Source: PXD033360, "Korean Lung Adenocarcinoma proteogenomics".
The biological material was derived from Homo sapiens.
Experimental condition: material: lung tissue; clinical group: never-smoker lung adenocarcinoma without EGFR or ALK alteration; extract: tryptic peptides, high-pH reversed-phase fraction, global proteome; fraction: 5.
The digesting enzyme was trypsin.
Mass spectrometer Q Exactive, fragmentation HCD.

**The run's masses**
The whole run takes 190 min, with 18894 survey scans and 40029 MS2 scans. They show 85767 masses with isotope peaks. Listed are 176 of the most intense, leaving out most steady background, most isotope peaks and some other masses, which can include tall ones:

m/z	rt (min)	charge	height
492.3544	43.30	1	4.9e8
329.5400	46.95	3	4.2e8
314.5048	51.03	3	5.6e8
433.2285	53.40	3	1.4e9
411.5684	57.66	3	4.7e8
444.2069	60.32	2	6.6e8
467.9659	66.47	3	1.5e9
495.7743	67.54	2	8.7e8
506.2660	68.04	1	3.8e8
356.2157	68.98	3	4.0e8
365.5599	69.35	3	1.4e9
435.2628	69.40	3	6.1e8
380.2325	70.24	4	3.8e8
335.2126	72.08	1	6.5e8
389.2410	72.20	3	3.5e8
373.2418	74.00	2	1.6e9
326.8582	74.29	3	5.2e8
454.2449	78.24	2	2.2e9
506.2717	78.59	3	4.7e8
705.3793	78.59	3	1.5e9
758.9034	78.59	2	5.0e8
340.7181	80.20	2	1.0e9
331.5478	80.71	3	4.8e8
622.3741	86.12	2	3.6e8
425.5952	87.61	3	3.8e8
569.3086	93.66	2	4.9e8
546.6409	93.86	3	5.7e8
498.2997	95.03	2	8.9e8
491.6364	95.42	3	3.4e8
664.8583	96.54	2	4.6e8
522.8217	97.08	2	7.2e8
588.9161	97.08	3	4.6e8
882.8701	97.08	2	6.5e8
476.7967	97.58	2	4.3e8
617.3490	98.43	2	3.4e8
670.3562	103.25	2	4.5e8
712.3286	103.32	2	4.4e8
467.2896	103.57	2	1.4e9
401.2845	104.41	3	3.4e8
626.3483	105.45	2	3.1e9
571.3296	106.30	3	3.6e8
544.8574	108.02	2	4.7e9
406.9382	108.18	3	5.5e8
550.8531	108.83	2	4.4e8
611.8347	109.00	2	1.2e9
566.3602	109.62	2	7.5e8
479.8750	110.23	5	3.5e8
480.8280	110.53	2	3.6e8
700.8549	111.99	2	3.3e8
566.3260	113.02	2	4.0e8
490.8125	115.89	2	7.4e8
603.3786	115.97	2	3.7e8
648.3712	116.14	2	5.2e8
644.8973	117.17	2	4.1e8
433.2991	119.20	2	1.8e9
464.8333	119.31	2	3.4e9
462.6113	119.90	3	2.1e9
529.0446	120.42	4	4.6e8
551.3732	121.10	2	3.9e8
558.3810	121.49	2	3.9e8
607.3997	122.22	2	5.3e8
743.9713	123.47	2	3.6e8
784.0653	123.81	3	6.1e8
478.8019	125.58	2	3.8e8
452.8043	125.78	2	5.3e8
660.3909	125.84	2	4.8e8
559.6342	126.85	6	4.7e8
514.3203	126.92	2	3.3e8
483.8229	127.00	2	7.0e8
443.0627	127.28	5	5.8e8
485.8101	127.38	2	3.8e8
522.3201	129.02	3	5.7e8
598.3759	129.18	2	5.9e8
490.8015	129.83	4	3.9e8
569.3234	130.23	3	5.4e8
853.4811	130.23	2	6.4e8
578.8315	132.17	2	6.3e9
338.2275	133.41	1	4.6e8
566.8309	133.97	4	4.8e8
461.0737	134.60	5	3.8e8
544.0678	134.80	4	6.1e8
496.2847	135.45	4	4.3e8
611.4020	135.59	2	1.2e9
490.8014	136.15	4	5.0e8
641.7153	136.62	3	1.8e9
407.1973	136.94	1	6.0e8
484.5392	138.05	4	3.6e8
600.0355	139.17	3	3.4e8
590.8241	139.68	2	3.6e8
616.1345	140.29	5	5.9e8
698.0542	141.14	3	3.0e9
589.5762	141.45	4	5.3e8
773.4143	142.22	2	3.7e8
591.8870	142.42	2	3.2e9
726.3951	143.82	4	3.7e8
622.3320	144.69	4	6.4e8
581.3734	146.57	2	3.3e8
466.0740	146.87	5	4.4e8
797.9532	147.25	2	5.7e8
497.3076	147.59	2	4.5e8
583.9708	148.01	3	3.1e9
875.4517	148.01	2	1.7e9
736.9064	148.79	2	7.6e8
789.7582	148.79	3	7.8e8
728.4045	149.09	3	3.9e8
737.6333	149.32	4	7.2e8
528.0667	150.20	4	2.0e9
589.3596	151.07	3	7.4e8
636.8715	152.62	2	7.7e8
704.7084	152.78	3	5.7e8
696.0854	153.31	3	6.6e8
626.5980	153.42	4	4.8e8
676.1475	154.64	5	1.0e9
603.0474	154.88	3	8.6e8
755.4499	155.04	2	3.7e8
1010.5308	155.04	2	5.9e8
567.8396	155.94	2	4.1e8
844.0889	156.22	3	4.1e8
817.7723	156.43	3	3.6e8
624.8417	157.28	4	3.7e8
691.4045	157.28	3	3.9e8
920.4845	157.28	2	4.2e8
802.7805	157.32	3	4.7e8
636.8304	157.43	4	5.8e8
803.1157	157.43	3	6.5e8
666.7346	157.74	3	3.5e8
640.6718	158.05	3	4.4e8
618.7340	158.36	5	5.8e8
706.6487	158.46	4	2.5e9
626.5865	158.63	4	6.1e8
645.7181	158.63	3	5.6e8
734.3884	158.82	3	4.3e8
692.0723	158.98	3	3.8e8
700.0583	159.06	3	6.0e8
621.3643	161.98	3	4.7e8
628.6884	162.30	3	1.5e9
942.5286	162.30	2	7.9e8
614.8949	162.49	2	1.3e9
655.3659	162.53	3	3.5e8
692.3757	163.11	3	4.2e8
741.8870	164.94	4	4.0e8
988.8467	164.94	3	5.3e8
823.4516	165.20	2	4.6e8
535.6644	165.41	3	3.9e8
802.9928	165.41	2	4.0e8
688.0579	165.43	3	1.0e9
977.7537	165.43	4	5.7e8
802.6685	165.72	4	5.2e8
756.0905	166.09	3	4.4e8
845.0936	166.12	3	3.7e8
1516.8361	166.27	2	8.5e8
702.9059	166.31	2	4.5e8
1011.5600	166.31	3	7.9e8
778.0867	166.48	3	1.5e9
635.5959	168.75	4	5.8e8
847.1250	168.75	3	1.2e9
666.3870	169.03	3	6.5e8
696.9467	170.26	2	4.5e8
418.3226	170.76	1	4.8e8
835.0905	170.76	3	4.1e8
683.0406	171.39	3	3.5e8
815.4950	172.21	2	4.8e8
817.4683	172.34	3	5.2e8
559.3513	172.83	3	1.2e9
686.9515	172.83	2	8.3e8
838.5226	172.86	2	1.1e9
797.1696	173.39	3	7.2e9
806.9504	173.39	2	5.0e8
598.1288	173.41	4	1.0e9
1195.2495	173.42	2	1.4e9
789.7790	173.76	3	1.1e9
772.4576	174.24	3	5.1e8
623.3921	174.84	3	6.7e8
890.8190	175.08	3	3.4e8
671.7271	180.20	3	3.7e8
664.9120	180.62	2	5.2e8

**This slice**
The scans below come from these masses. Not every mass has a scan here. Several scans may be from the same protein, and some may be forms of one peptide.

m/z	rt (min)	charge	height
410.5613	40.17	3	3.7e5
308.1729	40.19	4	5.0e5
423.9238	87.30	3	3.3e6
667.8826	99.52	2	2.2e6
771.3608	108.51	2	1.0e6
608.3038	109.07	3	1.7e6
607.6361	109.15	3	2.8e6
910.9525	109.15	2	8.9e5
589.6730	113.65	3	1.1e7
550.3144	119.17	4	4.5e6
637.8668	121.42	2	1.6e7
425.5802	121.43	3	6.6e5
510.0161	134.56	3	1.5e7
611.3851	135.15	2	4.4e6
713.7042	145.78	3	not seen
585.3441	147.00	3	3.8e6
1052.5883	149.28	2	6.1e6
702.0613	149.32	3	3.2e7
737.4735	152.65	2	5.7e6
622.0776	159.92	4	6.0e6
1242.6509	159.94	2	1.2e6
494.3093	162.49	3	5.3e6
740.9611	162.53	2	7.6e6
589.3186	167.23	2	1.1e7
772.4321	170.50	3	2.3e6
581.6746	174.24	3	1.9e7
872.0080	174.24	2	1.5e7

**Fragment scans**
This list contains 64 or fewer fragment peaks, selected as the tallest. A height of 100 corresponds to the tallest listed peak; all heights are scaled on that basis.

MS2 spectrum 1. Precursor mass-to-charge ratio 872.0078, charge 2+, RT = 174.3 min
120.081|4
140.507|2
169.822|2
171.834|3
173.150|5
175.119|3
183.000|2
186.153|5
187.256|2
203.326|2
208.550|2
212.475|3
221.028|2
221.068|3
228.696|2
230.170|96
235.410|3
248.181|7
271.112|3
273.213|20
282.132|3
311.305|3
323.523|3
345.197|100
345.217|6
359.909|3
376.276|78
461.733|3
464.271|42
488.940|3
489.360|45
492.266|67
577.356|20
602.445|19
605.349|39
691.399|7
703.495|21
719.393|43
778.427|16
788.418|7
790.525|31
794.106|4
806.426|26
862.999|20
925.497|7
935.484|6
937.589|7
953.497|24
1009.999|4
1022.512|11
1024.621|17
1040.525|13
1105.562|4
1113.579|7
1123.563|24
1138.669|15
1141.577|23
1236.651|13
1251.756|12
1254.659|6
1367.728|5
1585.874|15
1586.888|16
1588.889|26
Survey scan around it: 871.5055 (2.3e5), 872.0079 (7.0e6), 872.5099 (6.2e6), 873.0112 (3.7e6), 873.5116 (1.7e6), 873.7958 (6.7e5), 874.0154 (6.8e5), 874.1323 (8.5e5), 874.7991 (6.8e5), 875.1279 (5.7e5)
Possible identities:
1. (+229.16)-DFLNSFSTLLK(+229.16) (99%)
Identified fragments:
ion	m/z
imm F	120.081
tag ion	230.170
b1	345.197
y1	376.276
a2	464.271
y2	489.360
b2	492.266
a3	577.356
y3	602.445
b3	605.349
y10-NH3(2+)	691.399
y4	703.495
b4	719.393
a5	778.427
b5-H2O	788.418
y5	790.525
b5	806.426
p-H2O(2+)	862.999
a6	925.497
b6-H2O	935.484
y6	937.589
b6	953.497
b7-H2O	1022.512
y7	1024.621
b7	1040.525
a8	1113.579
b8-H2O	1123.563
y8	1138.669
b8	1141.577
b9-H2O	1236.651
y9	1251.756
b9	1254.659

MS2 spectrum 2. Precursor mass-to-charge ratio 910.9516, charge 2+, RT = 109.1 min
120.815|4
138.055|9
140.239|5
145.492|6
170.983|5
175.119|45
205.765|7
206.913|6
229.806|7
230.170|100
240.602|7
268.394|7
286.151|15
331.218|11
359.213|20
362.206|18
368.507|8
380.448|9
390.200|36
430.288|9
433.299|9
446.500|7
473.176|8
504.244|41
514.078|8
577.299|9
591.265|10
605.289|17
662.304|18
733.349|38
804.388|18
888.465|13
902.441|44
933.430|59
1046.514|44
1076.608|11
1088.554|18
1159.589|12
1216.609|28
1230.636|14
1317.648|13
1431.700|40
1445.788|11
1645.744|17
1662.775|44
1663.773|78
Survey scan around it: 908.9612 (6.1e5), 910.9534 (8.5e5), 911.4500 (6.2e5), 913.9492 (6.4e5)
Possible identities:
1. (+229.16)-C(+57.02)NTQAELLAAGC(+57.02)QR (99%)
Identified fragments:
ion	m/z
y1	175.119
tag ion	230.170
y2-NH3	286.151
a1	362.206
b1	390.200
b2	504.244
a3	577.299
y5	591.265
b3	605.289
y6	662.304
b4	733.349
b5	804.388
y8	888.465
p-NH3(2+)	902.441
b6	933.430
b7	1046.514
y10	1088.554
b8	1159.589
y11	1216.609
b9	1230.636
y12	1317.648
y13	1431.700

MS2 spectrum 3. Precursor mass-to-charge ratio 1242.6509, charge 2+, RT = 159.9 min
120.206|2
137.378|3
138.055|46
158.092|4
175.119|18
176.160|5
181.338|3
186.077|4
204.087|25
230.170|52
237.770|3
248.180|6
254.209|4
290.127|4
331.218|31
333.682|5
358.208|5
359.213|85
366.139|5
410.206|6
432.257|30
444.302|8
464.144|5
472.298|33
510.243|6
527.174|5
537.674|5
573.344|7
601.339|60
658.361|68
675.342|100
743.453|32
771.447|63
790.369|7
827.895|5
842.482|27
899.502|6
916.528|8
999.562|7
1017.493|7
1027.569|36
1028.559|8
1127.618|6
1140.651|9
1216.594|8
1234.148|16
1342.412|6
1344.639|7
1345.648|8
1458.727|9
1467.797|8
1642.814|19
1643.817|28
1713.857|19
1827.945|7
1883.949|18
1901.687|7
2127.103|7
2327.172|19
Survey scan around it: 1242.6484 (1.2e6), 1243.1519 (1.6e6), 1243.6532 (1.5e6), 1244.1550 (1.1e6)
Possible identities:
1. (+229.16)-ELEGLAGQLQAQVQDNEGLSR (99%)
Identified fragments:
ion	m/z
y1-NH3	158.092
y1	175.119
tag ion	230.170
a1	331.218
y3-NH3	358.208
b1	359.213
y4	432.257
a2	444.302
b2	472.298
a3	573.344
b3	601.339
b4	658.361
y6	675.342
a5	743.453
b5	771.447
y7	790.369
b6	842.482
b7	899.502
a8	999.562
y9	1017.493
b8	1027.569
b9	1140.651
y11	1216.594
p-NH3(2+)	1234.148
y12	1344.639
y12+i	1345.648
b12	1467.797
y15	1642.814
y15+i	1643.817
y16	1713.857
y18	1883.949

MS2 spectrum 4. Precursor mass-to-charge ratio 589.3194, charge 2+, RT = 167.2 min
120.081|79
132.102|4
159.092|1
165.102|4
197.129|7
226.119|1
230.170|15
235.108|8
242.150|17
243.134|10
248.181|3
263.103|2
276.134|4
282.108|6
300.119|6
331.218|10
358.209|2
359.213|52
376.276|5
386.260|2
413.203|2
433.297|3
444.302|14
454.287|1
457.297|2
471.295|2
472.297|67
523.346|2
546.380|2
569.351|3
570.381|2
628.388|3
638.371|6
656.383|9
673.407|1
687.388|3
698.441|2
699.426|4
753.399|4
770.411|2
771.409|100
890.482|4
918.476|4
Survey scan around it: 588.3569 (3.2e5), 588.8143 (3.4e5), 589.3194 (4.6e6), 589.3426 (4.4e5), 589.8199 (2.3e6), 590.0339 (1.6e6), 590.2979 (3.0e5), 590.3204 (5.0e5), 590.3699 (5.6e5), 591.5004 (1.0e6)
Possible identities:
1. (+229.16)-ELPSDFQL (99%)
Identified fragments:
ion	m/z
imm F	120.081
y1	132.102
tag ion	230.170
int. DF-CO	235.108
y2-H2O	242.150
y2-NH3	243.134
int. DF	263.103
int. FQ	276.134
int. PSD-H2O	282.108
int. PSD	300.119
a1	331.218
b1	359.213
int. LPSD	413.203
a2	444.302
b2-H2O	454.287
b2	472.297
b3	569.351
a4	628.388
b4-H2O	638.371
b4	656.383
b5-H2O	753.399
b5	771.409
a6	890.482
b6	918.476

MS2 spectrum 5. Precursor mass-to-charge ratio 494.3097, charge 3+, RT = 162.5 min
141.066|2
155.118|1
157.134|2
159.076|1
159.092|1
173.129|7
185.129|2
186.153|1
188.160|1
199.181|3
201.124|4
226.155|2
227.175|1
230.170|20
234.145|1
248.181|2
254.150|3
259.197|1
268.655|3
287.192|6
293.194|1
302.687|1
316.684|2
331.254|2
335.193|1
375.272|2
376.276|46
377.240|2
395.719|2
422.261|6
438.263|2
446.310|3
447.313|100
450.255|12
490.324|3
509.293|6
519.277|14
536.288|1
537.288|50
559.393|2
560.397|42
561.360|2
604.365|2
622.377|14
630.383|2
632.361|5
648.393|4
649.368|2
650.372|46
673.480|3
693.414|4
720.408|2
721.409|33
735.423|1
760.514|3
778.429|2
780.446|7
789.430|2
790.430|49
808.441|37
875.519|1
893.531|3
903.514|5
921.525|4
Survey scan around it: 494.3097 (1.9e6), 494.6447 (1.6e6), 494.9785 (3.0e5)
Possible identities:
1. (+229.16)-GYSLASLLAK(+229.16) (99%)
Identified fragments:
ion	m/z
int. AS-H2O	141.066
int. LA-CO	157.134
int. AS	159.076
int. SL-CO	173.129
int. LA	185.129
int. LL-CO	199.181
int. SL	201.124
int. LL	227.175
tag ion	230.170
a1	259.197
b1	287.192
y1	376.276
a2	422.261
y2	447.313
b2	450.255
a3	509.293
b3-H2O	519.277
b3	537.288
y3	560.397
a4	622.377
b4-H2O	632.361
b4	650.372
y4	673.480
a5	693.414
b5	721.409
y5	760.514
a6	780.446
b6-H2O	790.430
b6	808.441
a7	893.531
b7-H2O	903.514
b7	921.525

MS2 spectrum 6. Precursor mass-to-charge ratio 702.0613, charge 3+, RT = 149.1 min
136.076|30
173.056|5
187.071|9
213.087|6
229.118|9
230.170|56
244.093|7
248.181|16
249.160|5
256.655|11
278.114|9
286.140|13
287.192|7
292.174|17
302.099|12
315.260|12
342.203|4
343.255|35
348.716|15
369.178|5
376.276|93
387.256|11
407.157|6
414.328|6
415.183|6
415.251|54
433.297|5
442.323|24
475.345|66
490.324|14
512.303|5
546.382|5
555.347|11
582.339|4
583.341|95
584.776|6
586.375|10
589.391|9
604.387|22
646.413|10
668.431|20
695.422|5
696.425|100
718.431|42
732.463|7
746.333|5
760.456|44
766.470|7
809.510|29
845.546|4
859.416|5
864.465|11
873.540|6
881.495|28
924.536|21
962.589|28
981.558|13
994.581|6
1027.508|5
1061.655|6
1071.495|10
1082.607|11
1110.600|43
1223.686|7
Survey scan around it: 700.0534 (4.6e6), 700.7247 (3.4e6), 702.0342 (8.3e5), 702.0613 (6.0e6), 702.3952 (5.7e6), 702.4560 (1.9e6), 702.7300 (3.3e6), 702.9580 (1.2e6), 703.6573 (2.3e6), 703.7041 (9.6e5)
Possible identities:
1. (+229.16)-GQPAIIDGELYNEVK(+229.16) (99%)
Identified fragments:
ion	m/z
imm Y	136.076
int. DG	173.056
int. GE	187.071
int. ID	229.118
tag ion	230.170
int. NE	244.093
int. YN	278.114
int. IDG	286.140
b1	287.192
int. DGE	302.099
int. IID	342.203
y1	376.276
a2	387.256
int. YNE	407.157
int. IDGE	415.183
b2	415.251
y2	475.345
b3	512.303
a4	555.347
b4	583.341
y3-H2O	586.375
y3	604.387
a5	668.431
b5	696.425
y4	718.431
b6	809.510
y5-NH3	864.465
y5	881.495
b7	924.536
b8	981.558
y6	994.581
a9	1082.607
b9	1110.600
b10	1223.686
Apparently also in the isolation window: (+229.16)-LVPVGYGIK(+229.16), charge 2, m/z 702.46; its peaks: b2 442.323, y3 546.382, y5 766.470, y7 962.589, y8 1061.655

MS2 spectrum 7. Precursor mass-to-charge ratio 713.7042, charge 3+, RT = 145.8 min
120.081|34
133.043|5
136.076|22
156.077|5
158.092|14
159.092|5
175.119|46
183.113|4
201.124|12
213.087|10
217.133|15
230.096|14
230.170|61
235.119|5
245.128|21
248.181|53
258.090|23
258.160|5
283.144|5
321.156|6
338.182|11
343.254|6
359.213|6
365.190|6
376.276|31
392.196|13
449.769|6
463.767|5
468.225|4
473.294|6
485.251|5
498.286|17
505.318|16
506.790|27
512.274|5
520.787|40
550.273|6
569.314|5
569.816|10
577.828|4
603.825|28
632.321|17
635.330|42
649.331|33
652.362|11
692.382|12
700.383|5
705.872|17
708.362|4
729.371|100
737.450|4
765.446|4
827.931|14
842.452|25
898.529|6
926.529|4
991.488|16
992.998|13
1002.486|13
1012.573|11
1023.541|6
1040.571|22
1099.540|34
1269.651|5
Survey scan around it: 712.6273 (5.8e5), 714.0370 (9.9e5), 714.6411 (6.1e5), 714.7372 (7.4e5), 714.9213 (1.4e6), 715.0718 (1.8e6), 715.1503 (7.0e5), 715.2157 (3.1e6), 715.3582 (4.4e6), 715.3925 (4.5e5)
Possible identities:
1. (+229.16)-ERPGLGSNPC(+57.02)IPFFYR (99%)
Identified fragments:
ion	m/z
imm F	120.081
imm C(cam)	133.043
imm Y	136.076
y1-NH3	158.092
y1	175.119
int. PF-CO	217.133
int. PC(+57.02)-CO	230.096
tag ion	230.170
int. PF	245.128
int. PC(+57.02)	258.090
b2(2+)	258.160
y2-NH3	321.156
y2	338.182
b1	359.213
y5(2+)	365.190
int. PFF	392.196
b7(2+)	463.767
y3-NH3	468.225
y3	485.251
b2-NH3	498.286
b8-NH3(2+)	512.274
b8(2+)	520.787
y8(2+)	550.273
b9(2+)	569.314
y4	632.321
b10(2+)	649.331
b4-NH3	652.362
b11(2+)	705.872
y5	729.371
b5-NH3	765.446
b13(2+)	827.931
y6	842.452
a7	898.529
b7	926.529
y7	1002.486
a8	1012.573
b8-NH3	1023.541
b8	1040.571
y8	1099.540

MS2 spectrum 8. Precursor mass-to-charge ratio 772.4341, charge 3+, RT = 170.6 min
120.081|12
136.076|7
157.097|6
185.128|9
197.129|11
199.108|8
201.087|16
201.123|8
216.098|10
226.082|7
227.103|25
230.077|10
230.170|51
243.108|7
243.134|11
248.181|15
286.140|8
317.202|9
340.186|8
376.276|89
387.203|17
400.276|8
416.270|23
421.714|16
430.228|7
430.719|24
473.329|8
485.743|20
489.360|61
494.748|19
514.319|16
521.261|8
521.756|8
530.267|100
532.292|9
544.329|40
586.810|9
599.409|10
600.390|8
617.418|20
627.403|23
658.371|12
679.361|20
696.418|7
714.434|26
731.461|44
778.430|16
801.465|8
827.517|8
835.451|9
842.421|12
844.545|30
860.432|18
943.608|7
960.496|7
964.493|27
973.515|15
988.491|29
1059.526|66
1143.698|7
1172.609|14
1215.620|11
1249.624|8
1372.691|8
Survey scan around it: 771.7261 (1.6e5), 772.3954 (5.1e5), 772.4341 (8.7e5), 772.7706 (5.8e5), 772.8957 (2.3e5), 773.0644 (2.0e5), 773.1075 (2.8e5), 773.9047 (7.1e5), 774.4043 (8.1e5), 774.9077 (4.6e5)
Possible identities:
1. (+229.16)-SVQNDSQAIAEVLNQLK(+229.16) (99%)
Identified fragments:
ion	m/z
int. AI	185.128
int. AE	201.087
int. SQ	216.098
int. ND	230.077
tag ion	230.170
int. QN	243.108
b1	317.202
y1	376.276
b2	416.270
y2	489.360
b3	544.329
y3-H2O	599.409
y3-NH3	600.390
y3	617.418
b4	658.371
y4-NH3	714.434
y4	731.461
y5-NH3	827.517
b6-H2O	842.421
y5	844.545
b6	860.432
y6	943.608
a7	960.496
b7	988.491
b8	1059.526
y8	1143.698
b9	1172.609
b11	1372.691

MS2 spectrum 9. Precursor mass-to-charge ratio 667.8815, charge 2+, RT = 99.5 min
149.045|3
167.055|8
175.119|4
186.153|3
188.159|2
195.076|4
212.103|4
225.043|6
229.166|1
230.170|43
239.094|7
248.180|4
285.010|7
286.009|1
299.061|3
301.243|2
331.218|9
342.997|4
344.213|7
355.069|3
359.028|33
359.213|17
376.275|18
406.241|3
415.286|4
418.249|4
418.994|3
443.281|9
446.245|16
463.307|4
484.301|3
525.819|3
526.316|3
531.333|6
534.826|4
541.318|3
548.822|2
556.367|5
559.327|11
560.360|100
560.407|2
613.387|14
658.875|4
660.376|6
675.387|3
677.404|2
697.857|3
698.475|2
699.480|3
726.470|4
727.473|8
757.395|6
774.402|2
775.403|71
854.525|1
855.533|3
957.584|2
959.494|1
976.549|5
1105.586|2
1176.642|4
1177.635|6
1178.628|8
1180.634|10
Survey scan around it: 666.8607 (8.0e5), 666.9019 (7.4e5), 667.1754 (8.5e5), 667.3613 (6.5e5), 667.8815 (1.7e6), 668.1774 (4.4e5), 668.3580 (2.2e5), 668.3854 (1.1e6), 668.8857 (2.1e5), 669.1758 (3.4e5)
Possible identities:
1. (+229.16)-ESLTDPSK(+229.16) (99%)
Identified fragments:
ion	m/z
tag ion	230.170
a1	331.218
b1	359.213
y1	376.275
a2	418.249
b2	446.245
y2	463.307
a3	531.333
b3-H2O	541.318
b3	559.327
y3	560.360
p-H2O(2+)	658.875
b4	660.376
y4	675.387
b5-H2O	757.395
b5	775.403
b7	959.494
y7	976.549

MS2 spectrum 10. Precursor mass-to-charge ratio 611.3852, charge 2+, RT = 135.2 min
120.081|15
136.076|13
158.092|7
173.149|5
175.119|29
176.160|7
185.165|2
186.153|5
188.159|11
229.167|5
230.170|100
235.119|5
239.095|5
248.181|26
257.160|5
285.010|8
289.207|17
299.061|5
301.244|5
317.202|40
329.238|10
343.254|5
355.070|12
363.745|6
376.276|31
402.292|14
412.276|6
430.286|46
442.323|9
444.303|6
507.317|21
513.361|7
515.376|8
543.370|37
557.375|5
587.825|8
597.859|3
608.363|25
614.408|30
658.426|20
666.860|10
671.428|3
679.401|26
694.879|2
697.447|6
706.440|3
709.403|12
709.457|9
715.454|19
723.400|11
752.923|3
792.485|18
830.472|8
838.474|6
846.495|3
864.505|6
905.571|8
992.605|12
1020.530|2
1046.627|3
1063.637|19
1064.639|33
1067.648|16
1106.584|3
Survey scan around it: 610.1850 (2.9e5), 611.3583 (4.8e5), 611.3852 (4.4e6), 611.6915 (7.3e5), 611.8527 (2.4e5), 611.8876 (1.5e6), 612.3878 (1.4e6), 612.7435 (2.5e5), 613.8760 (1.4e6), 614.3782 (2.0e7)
Possible identities:
1. (+229.16)-SLLATMK(+229.16) (99%)
Identified fragments:
ion	m/z
tag ion	230.170
a1	289.207
b1	317.202
y1	376.276
a2	402.292
b2-H2O	412.276
b2	430.286
y2	507.317
a3	515.376
b3	543.370
y3	608.363
b4	614.408
y4	679.401
b5-H2O	697.447
b5	715.454
y5	792.485
b6	846.495
y6	905.571

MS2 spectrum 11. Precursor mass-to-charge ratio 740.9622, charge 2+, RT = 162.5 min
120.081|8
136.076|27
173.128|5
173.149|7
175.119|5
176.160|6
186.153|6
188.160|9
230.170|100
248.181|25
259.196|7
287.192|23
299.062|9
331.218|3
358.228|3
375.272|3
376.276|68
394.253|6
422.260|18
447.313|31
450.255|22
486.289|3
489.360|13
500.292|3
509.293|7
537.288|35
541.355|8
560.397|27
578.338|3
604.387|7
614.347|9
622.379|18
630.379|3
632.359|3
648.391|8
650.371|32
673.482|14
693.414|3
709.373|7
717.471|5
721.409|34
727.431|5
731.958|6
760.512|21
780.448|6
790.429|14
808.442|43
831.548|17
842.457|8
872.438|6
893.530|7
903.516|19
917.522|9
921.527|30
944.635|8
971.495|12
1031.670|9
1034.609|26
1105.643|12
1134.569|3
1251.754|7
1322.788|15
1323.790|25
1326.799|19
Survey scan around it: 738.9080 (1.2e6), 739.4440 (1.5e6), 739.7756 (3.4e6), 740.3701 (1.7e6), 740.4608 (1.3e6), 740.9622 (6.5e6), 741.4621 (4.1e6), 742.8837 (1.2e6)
The same neutral mass as scan 5, in a different charge state and at about the same time. The peaks in common include that scan's b5, b6, b7, y1, y2, y3, y4 and y5.
Possible identities:
1. (+229.16)-GYSLASLLAK(+229.16) (99%)
Identified fragments:
ion	m/z
imm Y	136.076
tag ion	230.170
a1	259.196
b1	287.192
y1	376.276
a2	422.260
y2	447.313
b2	450.255
a3	509.293
b3	537.288
y3	560.397
a4	622.379
b4-H2O	632.359
b4	650.371
y4	673.482
a5	693.414
b5	721.409
p-H2O(2+)	731.958
y5	760.512
a6	780.448
b6-H2O	790.429
b6	808.442
y6	831.548
a7	893.530
b7-H2O	903.516
b7	921.527
y7	944.635
y8	1031.670
b8	1034.609
b9	1105.643

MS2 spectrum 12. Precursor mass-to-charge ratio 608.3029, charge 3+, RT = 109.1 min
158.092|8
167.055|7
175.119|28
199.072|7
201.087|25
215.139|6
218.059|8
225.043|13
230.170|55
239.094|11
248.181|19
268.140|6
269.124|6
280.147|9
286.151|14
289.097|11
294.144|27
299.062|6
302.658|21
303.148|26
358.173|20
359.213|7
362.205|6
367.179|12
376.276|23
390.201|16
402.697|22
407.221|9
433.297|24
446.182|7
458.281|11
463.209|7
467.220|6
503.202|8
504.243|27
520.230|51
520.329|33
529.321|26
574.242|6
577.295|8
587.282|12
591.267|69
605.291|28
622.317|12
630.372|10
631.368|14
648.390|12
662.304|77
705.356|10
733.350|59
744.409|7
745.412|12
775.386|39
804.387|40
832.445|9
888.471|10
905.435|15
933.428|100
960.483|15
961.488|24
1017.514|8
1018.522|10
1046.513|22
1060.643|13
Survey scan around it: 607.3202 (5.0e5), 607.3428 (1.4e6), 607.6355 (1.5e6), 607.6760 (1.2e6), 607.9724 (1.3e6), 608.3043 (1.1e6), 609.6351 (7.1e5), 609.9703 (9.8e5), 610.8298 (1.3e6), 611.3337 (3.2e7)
Possible identities:
1. (+229.16)-C(+57.02)NTQAELLAAGC(+57.02)QR picked at isotope +2 (99%)
Identified fragments:
ion	m/z
y1-NH3	158.092
y1	175.119
int. AE	201.087
int. GC(+57.02)	218.059
tag ion	230.170
y2-NH3	286.151
int. C(+57.02)Q	289.097
a1	362.205
b1	390.201
y3-NH3	446.182
y3	463.209
y4-NH3	503.202
b2	504.243
y4	520.230
y5-NH3	574.242
a3	577.295
b3-H2O	587.282
y5	591.267
b3	605.291
y6	662.304
a4	705.356
b4	733.350
y7	775.386
b5	804.387
y8	888.471
a6	905.435
b6	933.428
y9	1017.514
a7	1018.522
b7	1046.513

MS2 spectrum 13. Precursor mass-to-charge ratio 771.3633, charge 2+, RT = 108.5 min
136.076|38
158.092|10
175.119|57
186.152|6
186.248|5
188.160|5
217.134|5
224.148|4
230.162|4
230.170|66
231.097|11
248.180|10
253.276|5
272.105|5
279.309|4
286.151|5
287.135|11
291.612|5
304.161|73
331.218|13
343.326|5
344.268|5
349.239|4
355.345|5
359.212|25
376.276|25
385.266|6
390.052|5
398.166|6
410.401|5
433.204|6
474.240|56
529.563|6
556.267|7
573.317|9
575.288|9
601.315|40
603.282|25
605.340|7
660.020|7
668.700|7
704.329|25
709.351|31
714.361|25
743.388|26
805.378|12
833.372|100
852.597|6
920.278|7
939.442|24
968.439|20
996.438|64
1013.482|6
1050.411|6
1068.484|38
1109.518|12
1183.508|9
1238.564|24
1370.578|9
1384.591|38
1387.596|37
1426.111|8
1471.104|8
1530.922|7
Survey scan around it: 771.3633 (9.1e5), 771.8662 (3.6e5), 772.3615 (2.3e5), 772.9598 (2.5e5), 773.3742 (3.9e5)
Possible identities:
1. (+229.16)-EDQ(+0.98)TEYLEER (99%)
Identified fragments:
ion	m/z
imm Y	136.076
y1-NH3	158.092
y1	175.119
tag ion	230.170
int. Q(+0.98)T	231.097
y2-H2O	286.151
y2-NH3	287.135
y2	304.161
a1	331.218
b1	359.212
y3	433.204
b2	474.240
a3	575.288
b3	603.282
b4	704.329
y5	709.351
a5	805.378
b5	833.372
y7	939.442
a6	968.439
b6	996.438
y8	1068.484
b7	1109.518
y9	1183.508
b8	1238.564

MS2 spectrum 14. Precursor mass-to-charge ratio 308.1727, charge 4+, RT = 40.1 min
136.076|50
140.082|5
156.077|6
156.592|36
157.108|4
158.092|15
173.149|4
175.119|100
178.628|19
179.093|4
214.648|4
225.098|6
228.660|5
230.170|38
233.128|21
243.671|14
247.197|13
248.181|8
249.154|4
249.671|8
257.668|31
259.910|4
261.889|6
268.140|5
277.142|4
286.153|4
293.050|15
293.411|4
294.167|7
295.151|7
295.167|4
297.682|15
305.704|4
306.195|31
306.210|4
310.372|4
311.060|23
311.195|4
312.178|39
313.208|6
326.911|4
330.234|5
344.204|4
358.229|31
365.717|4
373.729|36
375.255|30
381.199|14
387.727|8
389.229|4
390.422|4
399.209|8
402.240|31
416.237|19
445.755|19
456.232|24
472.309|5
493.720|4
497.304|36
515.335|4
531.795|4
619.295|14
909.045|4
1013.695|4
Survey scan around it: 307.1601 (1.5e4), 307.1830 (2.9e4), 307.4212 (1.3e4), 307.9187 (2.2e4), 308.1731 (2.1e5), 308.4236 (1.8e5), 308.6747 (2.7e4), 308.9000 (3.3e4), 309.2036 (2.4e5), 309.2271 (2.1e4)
Possible identities:
1. (+229.16)-QRPYGSHR (99%)
Identified fragments:
ion	m/z
imm Y	136.076
y2(2+)	156.592
y1-H2O	157.108
y1-NH3	158.092
y1	175.119
int. SH	225.098
tag ion	230.170
b2-NH3(2+)	249.154
b2(2+)	257.668
y2-H2O	294.167
y2-NH3	295.151
b3-NH3(2+)	297.682
b3(2+)	306.195
y2	312.178
a1	330.234
b1	358.229
y3-H2O	381.199
b4(2+)	387.727
y3	399.209
b5(2+)	416.237
y4	456.232
b2-NH3	497.304
y5	619.295

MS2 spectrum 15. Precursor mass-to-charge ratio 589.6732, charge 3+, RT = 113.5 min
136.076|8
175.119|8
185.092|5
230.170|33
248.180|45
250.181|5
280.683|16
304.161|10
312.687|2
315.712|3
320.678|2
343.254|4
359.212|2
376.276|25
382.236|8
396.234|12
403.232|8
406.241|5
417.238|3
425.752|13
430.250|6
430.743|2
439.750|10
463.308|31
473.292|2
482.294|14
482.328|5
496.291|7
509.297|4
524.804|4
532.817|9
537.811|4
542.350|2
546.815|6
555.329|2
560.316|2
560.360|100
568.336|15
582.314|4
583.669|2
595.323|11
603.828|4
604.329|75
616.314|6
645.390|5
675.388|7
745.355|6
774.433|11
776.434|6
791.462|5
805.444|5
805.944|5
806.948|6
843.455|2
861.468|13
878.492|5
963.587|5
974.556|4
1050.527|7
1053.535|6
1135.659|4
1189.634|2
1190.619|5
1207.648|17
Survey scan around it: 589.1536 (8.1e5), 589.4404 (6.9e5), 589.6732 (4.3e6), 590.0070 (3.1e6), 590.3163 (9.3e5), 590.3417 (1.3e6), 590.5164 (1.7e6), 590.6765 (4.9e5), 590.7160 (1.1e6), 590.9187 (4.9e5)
Against scan 9, the neutral mass is about 432.25 Da heavier. Recurring here: scan 9's y1, y2, y3 and y4. Moved by the same mass: scan 9's b1 to 791.462 (b4 here), b2 to 878.492 (b5 here), b5 to 1207.648 (b8 here).
Possible identities:
1. (+229.16)-IRYESLTDPSK(+229.16) (99%)
Identified fragments:
ion	m/z
imm Y	136.076
int. PS	185.092
tag ion	230.170
b2(2+)	250.181
y3(2+)	280.683
b1	343.254
y1	376.276
b4(2+)	396.234
b5-H2O(2+)	430.743
b5(2+)	439.750
y2	463.308
b2-NH3	482.328
b6(2+)	496.291
b7-H2O(2+)	537.811
y3-H2O	542.350
b7(2+)	546.815
y3	560.360
p-H2O(3+)	583.669
b8-H2O(2+)	595.323
b8(2+)	604.329
b3-NH3	645.390
y4	675.388
b4-NH3	774.433
y5	776.434
b4	791.462
b5-NH3	861.468
b5	878.492
b6-NH3	974.556
b8-H2O	1189.634
b8-NH3	1190.619
b8	1207.648

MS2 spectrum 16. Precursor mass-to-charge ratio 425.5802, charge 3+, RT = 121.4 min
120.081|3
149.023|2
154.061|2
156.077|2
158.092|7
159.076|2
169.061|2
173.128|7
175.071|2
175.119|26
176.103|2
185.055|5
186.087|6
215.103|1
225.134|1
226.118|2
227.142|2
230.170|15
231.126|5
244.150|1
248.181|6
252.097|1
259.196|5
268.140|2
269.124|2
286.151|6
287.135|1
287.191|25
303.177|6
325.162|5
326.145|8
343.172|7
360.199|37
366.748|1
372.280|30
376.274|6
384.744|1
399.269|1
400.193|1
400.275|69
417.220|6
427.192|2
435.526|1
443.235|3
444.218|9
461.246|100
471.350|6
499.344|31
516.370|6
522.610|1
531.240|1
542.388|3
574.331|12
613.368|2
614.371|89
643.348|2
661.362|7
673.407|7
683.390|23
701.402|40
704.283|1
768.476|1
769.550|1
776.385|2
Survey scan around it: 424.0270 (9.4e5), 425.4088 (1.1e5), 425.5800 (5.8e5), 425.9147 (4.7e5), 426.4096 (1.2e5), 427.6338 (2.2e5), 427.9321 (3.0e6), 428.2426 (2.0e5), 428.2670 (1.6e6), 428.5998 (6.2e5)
Possible identities:
1. (+229.16)-GIVDSITGQR (99%)
Identified fragments:
ion	m/z
y1-NH3	158.092
int. TG	159.076
y1	175.119
int. GQ	186.087
int. VD	215.103
tag ion	230.170
y4(2+)	231.126
a1	259.196
int. TGQ-H2O	269.124
y2-NH3	286.151
int. TGQ	287.135
b1	287.191
y2	303.177
y3-NH3	343.172
y3	360.199
a2	372.280
b2	400.275
y4-H2O	443.235
y4-NH3	444.218
y4	461.246
a3	471.350
b3	499.344
y5	574.331
b4	614.371
y6-H2O	643.348
y6	661.362
a5	673.407
b5-H2O	683.390
b5	701.402
y7	776.385

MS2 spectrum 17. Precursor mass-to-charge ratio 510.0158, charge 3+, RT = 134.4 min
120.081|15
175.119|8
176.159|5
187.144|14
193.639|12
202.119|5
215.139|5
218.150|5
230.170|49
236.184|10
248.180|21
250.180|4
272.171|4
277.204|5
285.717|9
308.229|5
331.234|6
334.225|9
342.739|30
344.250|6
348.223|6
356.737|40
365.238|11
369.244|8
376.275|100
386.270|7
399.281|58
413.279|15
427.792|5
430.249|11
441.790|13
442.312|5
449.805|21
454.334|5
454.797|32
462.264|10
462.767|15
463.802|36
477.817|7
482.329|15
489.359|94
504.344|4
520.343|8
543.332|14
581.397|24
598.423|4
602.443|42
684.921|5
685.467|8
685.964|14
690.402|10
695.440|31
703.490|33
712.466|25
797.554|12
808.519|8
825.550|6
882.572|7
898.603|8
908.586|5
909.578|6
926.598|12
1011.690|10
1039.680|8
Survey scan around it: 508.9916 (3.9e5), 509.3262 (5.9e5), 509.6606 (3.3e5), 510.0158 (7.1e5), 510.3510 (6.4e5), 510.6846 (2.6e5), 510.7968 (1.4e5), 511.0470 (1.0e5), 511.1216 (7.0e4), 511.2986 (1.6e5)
Possible identities:
1. (+229.16)-RLVNITIIK(+229.16) (99%)
Identified fragments:
ion	m/z
int. IT-CO	187.144
b1(2+)	193.639
int. IT	215.139
tag ion	230.170
b2(2+)	250.180
b4-NH3(2+)	348.223
b4(2+)	356.737
y1	376.275
b1	386.270
b5(2+)	413.279
b6-H2O(2+)	454.797
b6(2+)	463.802
b2-NH3	482.329
y2	489.359
p-NH3(3+)	504.344
b7(2+)	520.343
b3-NH3	581.397
b3	598.423
y3	602.443
b4-NH3	695.440
y4	703.490
b4	712.466
a5	797.554
b5-NH3	808.519
b5	825.550
a6	898.603
b6-H2O	908.586
b6-NH3	909.578
b6	926.598
a7	1011.690
b7	1039.680

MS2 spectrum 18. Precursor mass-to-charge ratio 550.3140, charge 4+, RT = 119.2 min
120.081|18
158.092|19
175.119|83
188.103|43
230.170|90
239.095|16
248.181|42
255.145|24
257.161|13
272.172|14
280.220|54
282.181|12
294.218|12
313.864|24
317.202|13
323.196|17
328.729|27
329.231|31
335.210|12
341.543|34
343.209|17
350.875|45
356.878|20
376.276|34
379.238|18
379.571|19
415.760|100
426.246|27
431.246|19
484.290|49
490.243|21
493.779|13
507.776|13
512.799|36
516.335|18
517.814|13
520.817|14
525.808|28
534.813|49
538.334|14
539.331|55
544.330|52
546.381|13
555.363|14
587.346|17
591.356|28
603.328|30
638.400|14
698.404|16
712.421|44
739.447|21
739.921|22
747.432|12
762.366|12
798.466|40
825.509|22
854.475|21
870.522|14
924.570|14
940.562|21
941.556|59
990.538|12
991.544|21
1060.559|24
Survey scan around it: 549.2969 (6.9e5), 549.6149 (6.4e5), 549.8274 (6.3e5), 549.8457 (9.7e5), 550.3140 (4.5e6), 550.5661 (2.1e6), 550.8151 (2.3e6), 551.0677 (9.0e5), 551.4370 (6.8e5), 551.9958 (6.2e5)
Possible identities:
1. (+229.16)-K(+229.16)QDHTIVDTVLM(+15.99)APR (99%)
Identified fragments:
ion	m/z
y1-NH3	158.092
y1	175.119
tag ion	230.170
y2-NH3	255.145
y2	272.172
b1(2+)	294.218
b4(3+)	323.196
y3	343.209
b5(3+)	356.878
b3(2+)	415.760
y4-CH4SO	426.246
b4(2+)	484.290
y4	490.243
b5-H2O(2+)	525.808
b5(2+)	534.813
y5-CH4SO	539.331
b6(2+)	591.356
y5	603.328
y6-CH4SO	638.400
b8(2+)	698.404
y7-CH4SO	739.447
b9-H2O(2+)	739.921
b10(2+)	798.466
y8-CH4SO	854.475

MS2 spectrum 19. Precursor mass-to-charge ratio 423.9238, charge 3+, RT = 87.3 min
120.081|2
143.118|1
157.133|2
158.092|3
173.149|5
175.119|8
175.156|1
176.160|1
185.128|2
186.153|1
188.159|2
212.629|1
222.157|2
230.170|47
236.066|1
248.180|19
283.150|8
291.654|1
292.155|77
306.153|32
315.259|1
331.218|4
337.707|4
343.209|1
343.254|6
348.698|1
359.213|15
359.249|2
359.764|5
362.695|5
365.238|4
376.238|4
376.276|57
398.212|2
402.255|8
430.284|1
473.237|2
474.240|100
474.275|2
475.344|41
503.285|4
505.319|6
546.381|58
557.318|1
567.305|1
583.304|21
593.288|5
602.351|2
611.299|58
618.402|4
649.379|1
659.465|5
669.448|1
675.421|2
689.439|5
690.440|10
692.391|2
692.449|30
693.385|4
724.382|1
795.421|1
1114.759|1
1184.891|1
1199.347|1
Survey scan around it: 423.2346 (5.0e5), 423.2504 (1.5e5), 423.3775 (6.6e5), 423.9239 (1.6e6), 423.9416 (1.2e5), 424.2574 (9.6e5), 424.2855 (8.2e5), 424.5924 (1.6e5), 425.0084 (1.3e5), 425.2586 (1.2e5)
Possible identities:
1. (+229.16)-EDHLAVK(+229.16) (99%)
Identified fragments:
ion	m/z
int. LA-CO	157.133
int. LA	185.128
tag ion	230.170
b3(2+)	306.153
a1	331.218
b1	359.213
y1-NH3	359.249
b4(2+)	362.695
y1	376.276
b5(2+)	398.212
b2	474.240
y2	475.344
y3	546.381
a3	583.304
b3-H2O	593.288
b3	611.299
y4	659.465
b4	724.382
b5	795.421

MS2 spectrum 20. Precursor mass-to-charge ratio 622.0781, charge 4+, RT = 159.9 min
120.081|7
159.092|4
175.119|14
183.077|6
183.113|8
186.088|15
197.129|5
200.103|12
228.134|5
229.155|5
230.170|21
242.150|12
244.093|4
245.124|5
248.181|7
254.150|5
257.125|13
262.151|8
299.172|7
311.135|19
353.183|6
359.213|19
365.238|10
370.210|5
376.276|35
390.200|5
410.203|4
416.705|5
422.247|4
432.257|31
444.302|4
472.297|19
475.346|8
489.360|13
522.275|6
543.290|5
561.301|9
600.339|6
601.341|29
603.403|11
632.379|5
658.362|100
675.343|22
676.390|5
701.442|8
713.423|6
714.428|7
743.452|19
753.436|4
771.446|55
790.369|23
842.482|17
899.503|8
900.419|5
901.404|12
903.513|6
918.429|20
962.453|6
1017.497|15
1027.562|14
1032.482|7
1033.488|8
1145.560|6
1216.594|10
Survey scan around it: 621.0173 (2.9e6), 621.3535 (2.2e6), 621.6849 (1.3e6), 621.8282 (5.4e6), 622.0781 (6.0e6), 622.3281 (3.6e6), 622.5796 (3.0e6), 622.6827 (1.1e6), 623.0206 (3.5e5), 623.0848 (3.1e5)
Possible identities:
1. (+229.16)-ELEGLAGQLQAQVQDNEGLSR picked at isotope +1 (99%)
Identified fragments:
ion	m/z
y1	175.119
int. GQ	186.088
int. QA	200.103
int. QV	228.134
tag ion	230.170
int. QL	242.150
int. QD	244.093
y2-NH3	245.124
int. AGQ	257.125
y2	262.151
int. GQL	299.172
b1	359.213
int. QLQ	370.210
y4	432.257
a2	444.302
b2	472.297
y5-H2O	543.290
y5	561.301
b3	601.341
b4	658.362
y6	675.343
a5	743.452
b5-H2O	753.436
b5	771.446
y7	790.369
b6	842.482
b7	899.503
y8-H2O	900.419
y8-NH3	901.404
y8	918.429
y9	1017.497
b8	1027.562
y10	1145.560
y11	1216.594

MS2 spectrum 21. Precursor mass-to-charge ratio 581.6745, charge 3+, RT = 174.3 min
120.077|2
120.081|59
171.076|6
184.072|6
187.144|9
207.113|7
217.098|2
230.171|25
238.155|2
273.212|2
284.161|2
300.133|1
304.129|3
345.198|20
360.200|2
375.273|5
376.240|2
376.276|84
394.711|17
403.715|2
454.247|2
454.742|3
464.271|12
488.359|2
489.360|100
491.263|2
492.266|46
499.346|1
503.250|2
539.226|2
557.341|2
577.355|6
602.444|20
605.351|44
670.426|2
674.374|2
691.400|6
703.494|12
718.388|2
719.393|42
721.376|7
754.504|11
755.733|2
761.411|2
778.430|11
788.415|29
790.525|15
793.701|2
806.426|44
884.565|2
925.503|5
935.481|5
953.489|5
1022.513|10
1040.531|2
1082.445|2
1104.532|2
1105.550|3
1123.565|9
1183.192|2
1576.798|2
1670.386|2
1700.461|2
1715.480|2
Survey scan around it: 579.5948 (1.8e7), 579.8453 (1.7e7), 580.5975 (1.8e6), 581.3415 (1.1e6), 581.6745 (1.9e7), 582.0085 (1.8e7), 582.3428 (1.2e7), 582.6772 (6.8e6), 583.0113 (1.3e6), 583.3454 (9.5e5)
Same neutral mass as scan 1, at another charge and at about the same time. Shared peaks include that scan's b5, b6, b7, y1, y2, y3, y4 and y5.
Possible identities:
1. (+229.16)-DFLNSFSTLLK(+229.16) (99%)
Identified fragments:
ion	m/z
imm F	120.081
tag ion	230.171
b1	345.198
y1	376.276
a2	464.271
y2	489.360
b2	492.266
a3	577.355
y3	602.444
b3	605.351
y10-NH3(2+)	691.400
y4	703.494
b4	719.393
a5	778.430
b5-H2O	788.415
y5	790.525
b5	806.426
a6	925.503
b6-H2O	935.481
b6	953.489
b7-H2O	1022.513
b7	1040.531
b8-H2O	1123.565

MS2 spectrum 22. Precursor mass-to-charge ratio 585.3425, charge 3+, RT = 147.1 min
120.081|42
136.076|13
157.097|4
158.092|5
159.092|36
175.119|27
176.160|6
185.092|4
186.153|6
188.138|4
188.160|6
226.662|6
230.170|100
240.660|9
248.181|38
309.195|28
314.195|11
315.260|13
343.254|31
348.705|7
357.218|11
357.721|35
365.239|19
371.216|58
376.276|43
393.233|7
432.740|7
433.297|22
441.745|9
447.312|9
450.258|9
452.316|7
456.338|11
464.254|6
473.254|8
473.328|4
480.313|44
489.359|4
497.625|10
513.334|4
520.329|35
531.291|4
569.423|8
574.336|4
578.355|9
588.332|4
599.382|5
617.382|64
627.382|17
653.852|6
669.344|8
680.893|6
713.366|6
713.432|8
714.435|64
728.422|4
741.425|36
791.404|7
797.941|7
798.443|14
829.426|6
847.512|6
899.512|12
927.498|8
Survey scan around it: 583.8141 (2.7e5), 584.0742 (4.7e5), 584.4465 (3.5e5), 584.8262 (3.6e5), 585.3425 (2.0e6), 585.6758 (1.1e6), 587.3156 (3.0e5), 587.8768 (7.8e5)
Possible identities:
1. (+229.16)-IHFNWLPPSGK(+229.16) (99%)
Identified fragments:
ion	m/z
imm F	120.081
int. PS-CO	157.097
imm W	159.092
int. PS	185.092
tag ion	230.170
b2(2+)	240.660
y4(2+)	309.195
b3(2+)	314.195
a1	315.260
b1	343.254
y5(2+)	357.721
b4(2+)	371.216
y1	376.276
y2	433.297
a2	452.316
b5(2+)	464.254
b2	480.313
y3	520.329
a3	599.382
y4	617.382
b3	627.382
a4	713.432
y5	714.435
b4	741.425
a5	899.512
b5	927.498

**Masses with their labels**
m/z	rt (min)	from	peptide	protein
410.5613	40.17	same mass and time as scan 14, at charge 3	(+229.16)-QRPYGSHR	DSP
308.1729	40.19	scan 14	(+229.16)-QRPYGSHR	DSP
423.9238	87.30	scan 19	(+229.16)-EDHLAVK(+229.16)	HSP90AB1 (or a close relative)
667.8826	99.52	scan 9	(+229.16)-ESLTDPSK(+229.16)	HSP90AB1 (or a close relative)
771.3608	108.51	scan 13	(+229.16)-EDQ(+0.98)TEYLEER	HSP90AB1 (or a close relative)
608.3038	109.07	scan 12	(+229.16)-C(+57.02)NTQAELLAAGC(+57.02)QR picked at isotope +2	ITGB4
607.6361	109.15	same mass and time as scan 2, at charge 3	(+229.16)-C(+57.02)NTQAELLAAGC(+57.02)QR	ITGB4
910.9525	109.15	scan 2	(+229.16)-C(+57.02)NTQAELLAAGC(+57.02)QR	ITGB4
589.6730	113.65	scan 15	(+229.16)-IRYESLTDPSK(+229.16)	HSP90AB1 (or a close relative)
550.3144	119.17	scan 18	(+229.16)-K(+229.16)QDHTIVDTVLM(+15.99)APR	ITGB4
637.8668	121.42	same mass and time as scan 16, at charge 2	(+229.16)-GIVDSITGQR	DSP
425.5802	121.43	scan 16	(+229.16)-GIVDSITGQR	DSP
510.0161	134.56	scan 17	(+229.16)-RLVNITIIK(+229.16)	ITGB4
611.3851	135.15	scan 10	(+229.16)-SLLATMK(+229.16)	DSP
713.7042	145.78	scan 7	(+229.16)-ERPGLGSNPC(+57.02)IPFFYR	GOLGA2
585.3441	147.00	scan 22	(+229.16)-IHFNWLPPSGK(+229.16)	ITGB4
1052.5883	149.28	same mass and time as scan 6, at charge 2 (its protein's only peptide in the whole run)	(+229.16)-GQPAIIDGELYNEVK(+229.16)	NUDC (rests on one peptide)
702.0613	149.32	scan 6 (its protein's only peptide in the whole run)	(+229.16)-GQPAIIDGELYNEVK(+229.16)	NUDC (rests on one peptide)
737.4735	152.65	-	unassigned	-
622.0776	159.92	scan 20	(+229.16)-ELEGLAGQLQAQVQDNEGLSR picked at isotope +1	GOLGA2
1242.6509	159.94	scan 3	(+229.16)-ELEGLAGQLQAQVQDNEGLSR	GOLGA2
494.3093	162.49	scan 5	(+229.16)-GYSLASLLAK(+229.16)	BIRC6
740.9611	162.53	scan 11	(+229.16)-GYSLASLLAK(+229.16)	BIRC6
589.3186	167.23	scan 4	(+229.16)-ELPSDFQL	BIRC6
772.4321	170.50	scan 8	(+229.16)-SVQNDSQAIAEVLNQLK(+229.16)	DSP
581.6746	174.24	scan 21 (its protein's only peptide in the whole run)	(+229.16)-DFLNSFSTLLK(+229.16)	GUCY1A1 (rests on one peptide)
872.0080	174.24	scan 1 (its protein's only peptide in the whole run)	(+229.16)-DFLNSFSTLLK(+229.16)	GUCY1A1 (rests on one peptide)

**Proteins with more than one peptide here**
- Scans 2, 12, 17, 18 and 22: 4 peptides of Integrin beta-4 (ITGB4, P16144). These scans cover residues 61-74, 878-892, 977-985 and 1143-1153 of its 1822 residues.
- Scans 3, 7 and 20: 2 peptides of Golgin subfamily A member 2 (GOLGA2, Q08379). These scans cover residues 475-495 and 975-990 of its 1002 residues.
- Scans 4, 5 and 11: 2 peptides of Dual E2 ubiquitin-conjugating enzyme/E3 ubiquitin-protein ligase BIRC6 (BIRC6, Q9NR09). These scans cover residues 1256-1265 and 4850-4857 of its 4857 residues.
- Scans 8, 10, 14 and 16: 4 peptides of Desmoplakin (DSP, P15924). These scans cover residues 711-727, 823-829, 1944-1951 and 2640-2649 of its 2871 residues.
- Scans 9, 13, 15 and 19: 4 peptides of Heat shock protein HSP 90-beta (HSP90AB1, P08238). These scans cover residues 54-64, 187-196 and 313-319 of its 724 residues. Each could also come from a close relative.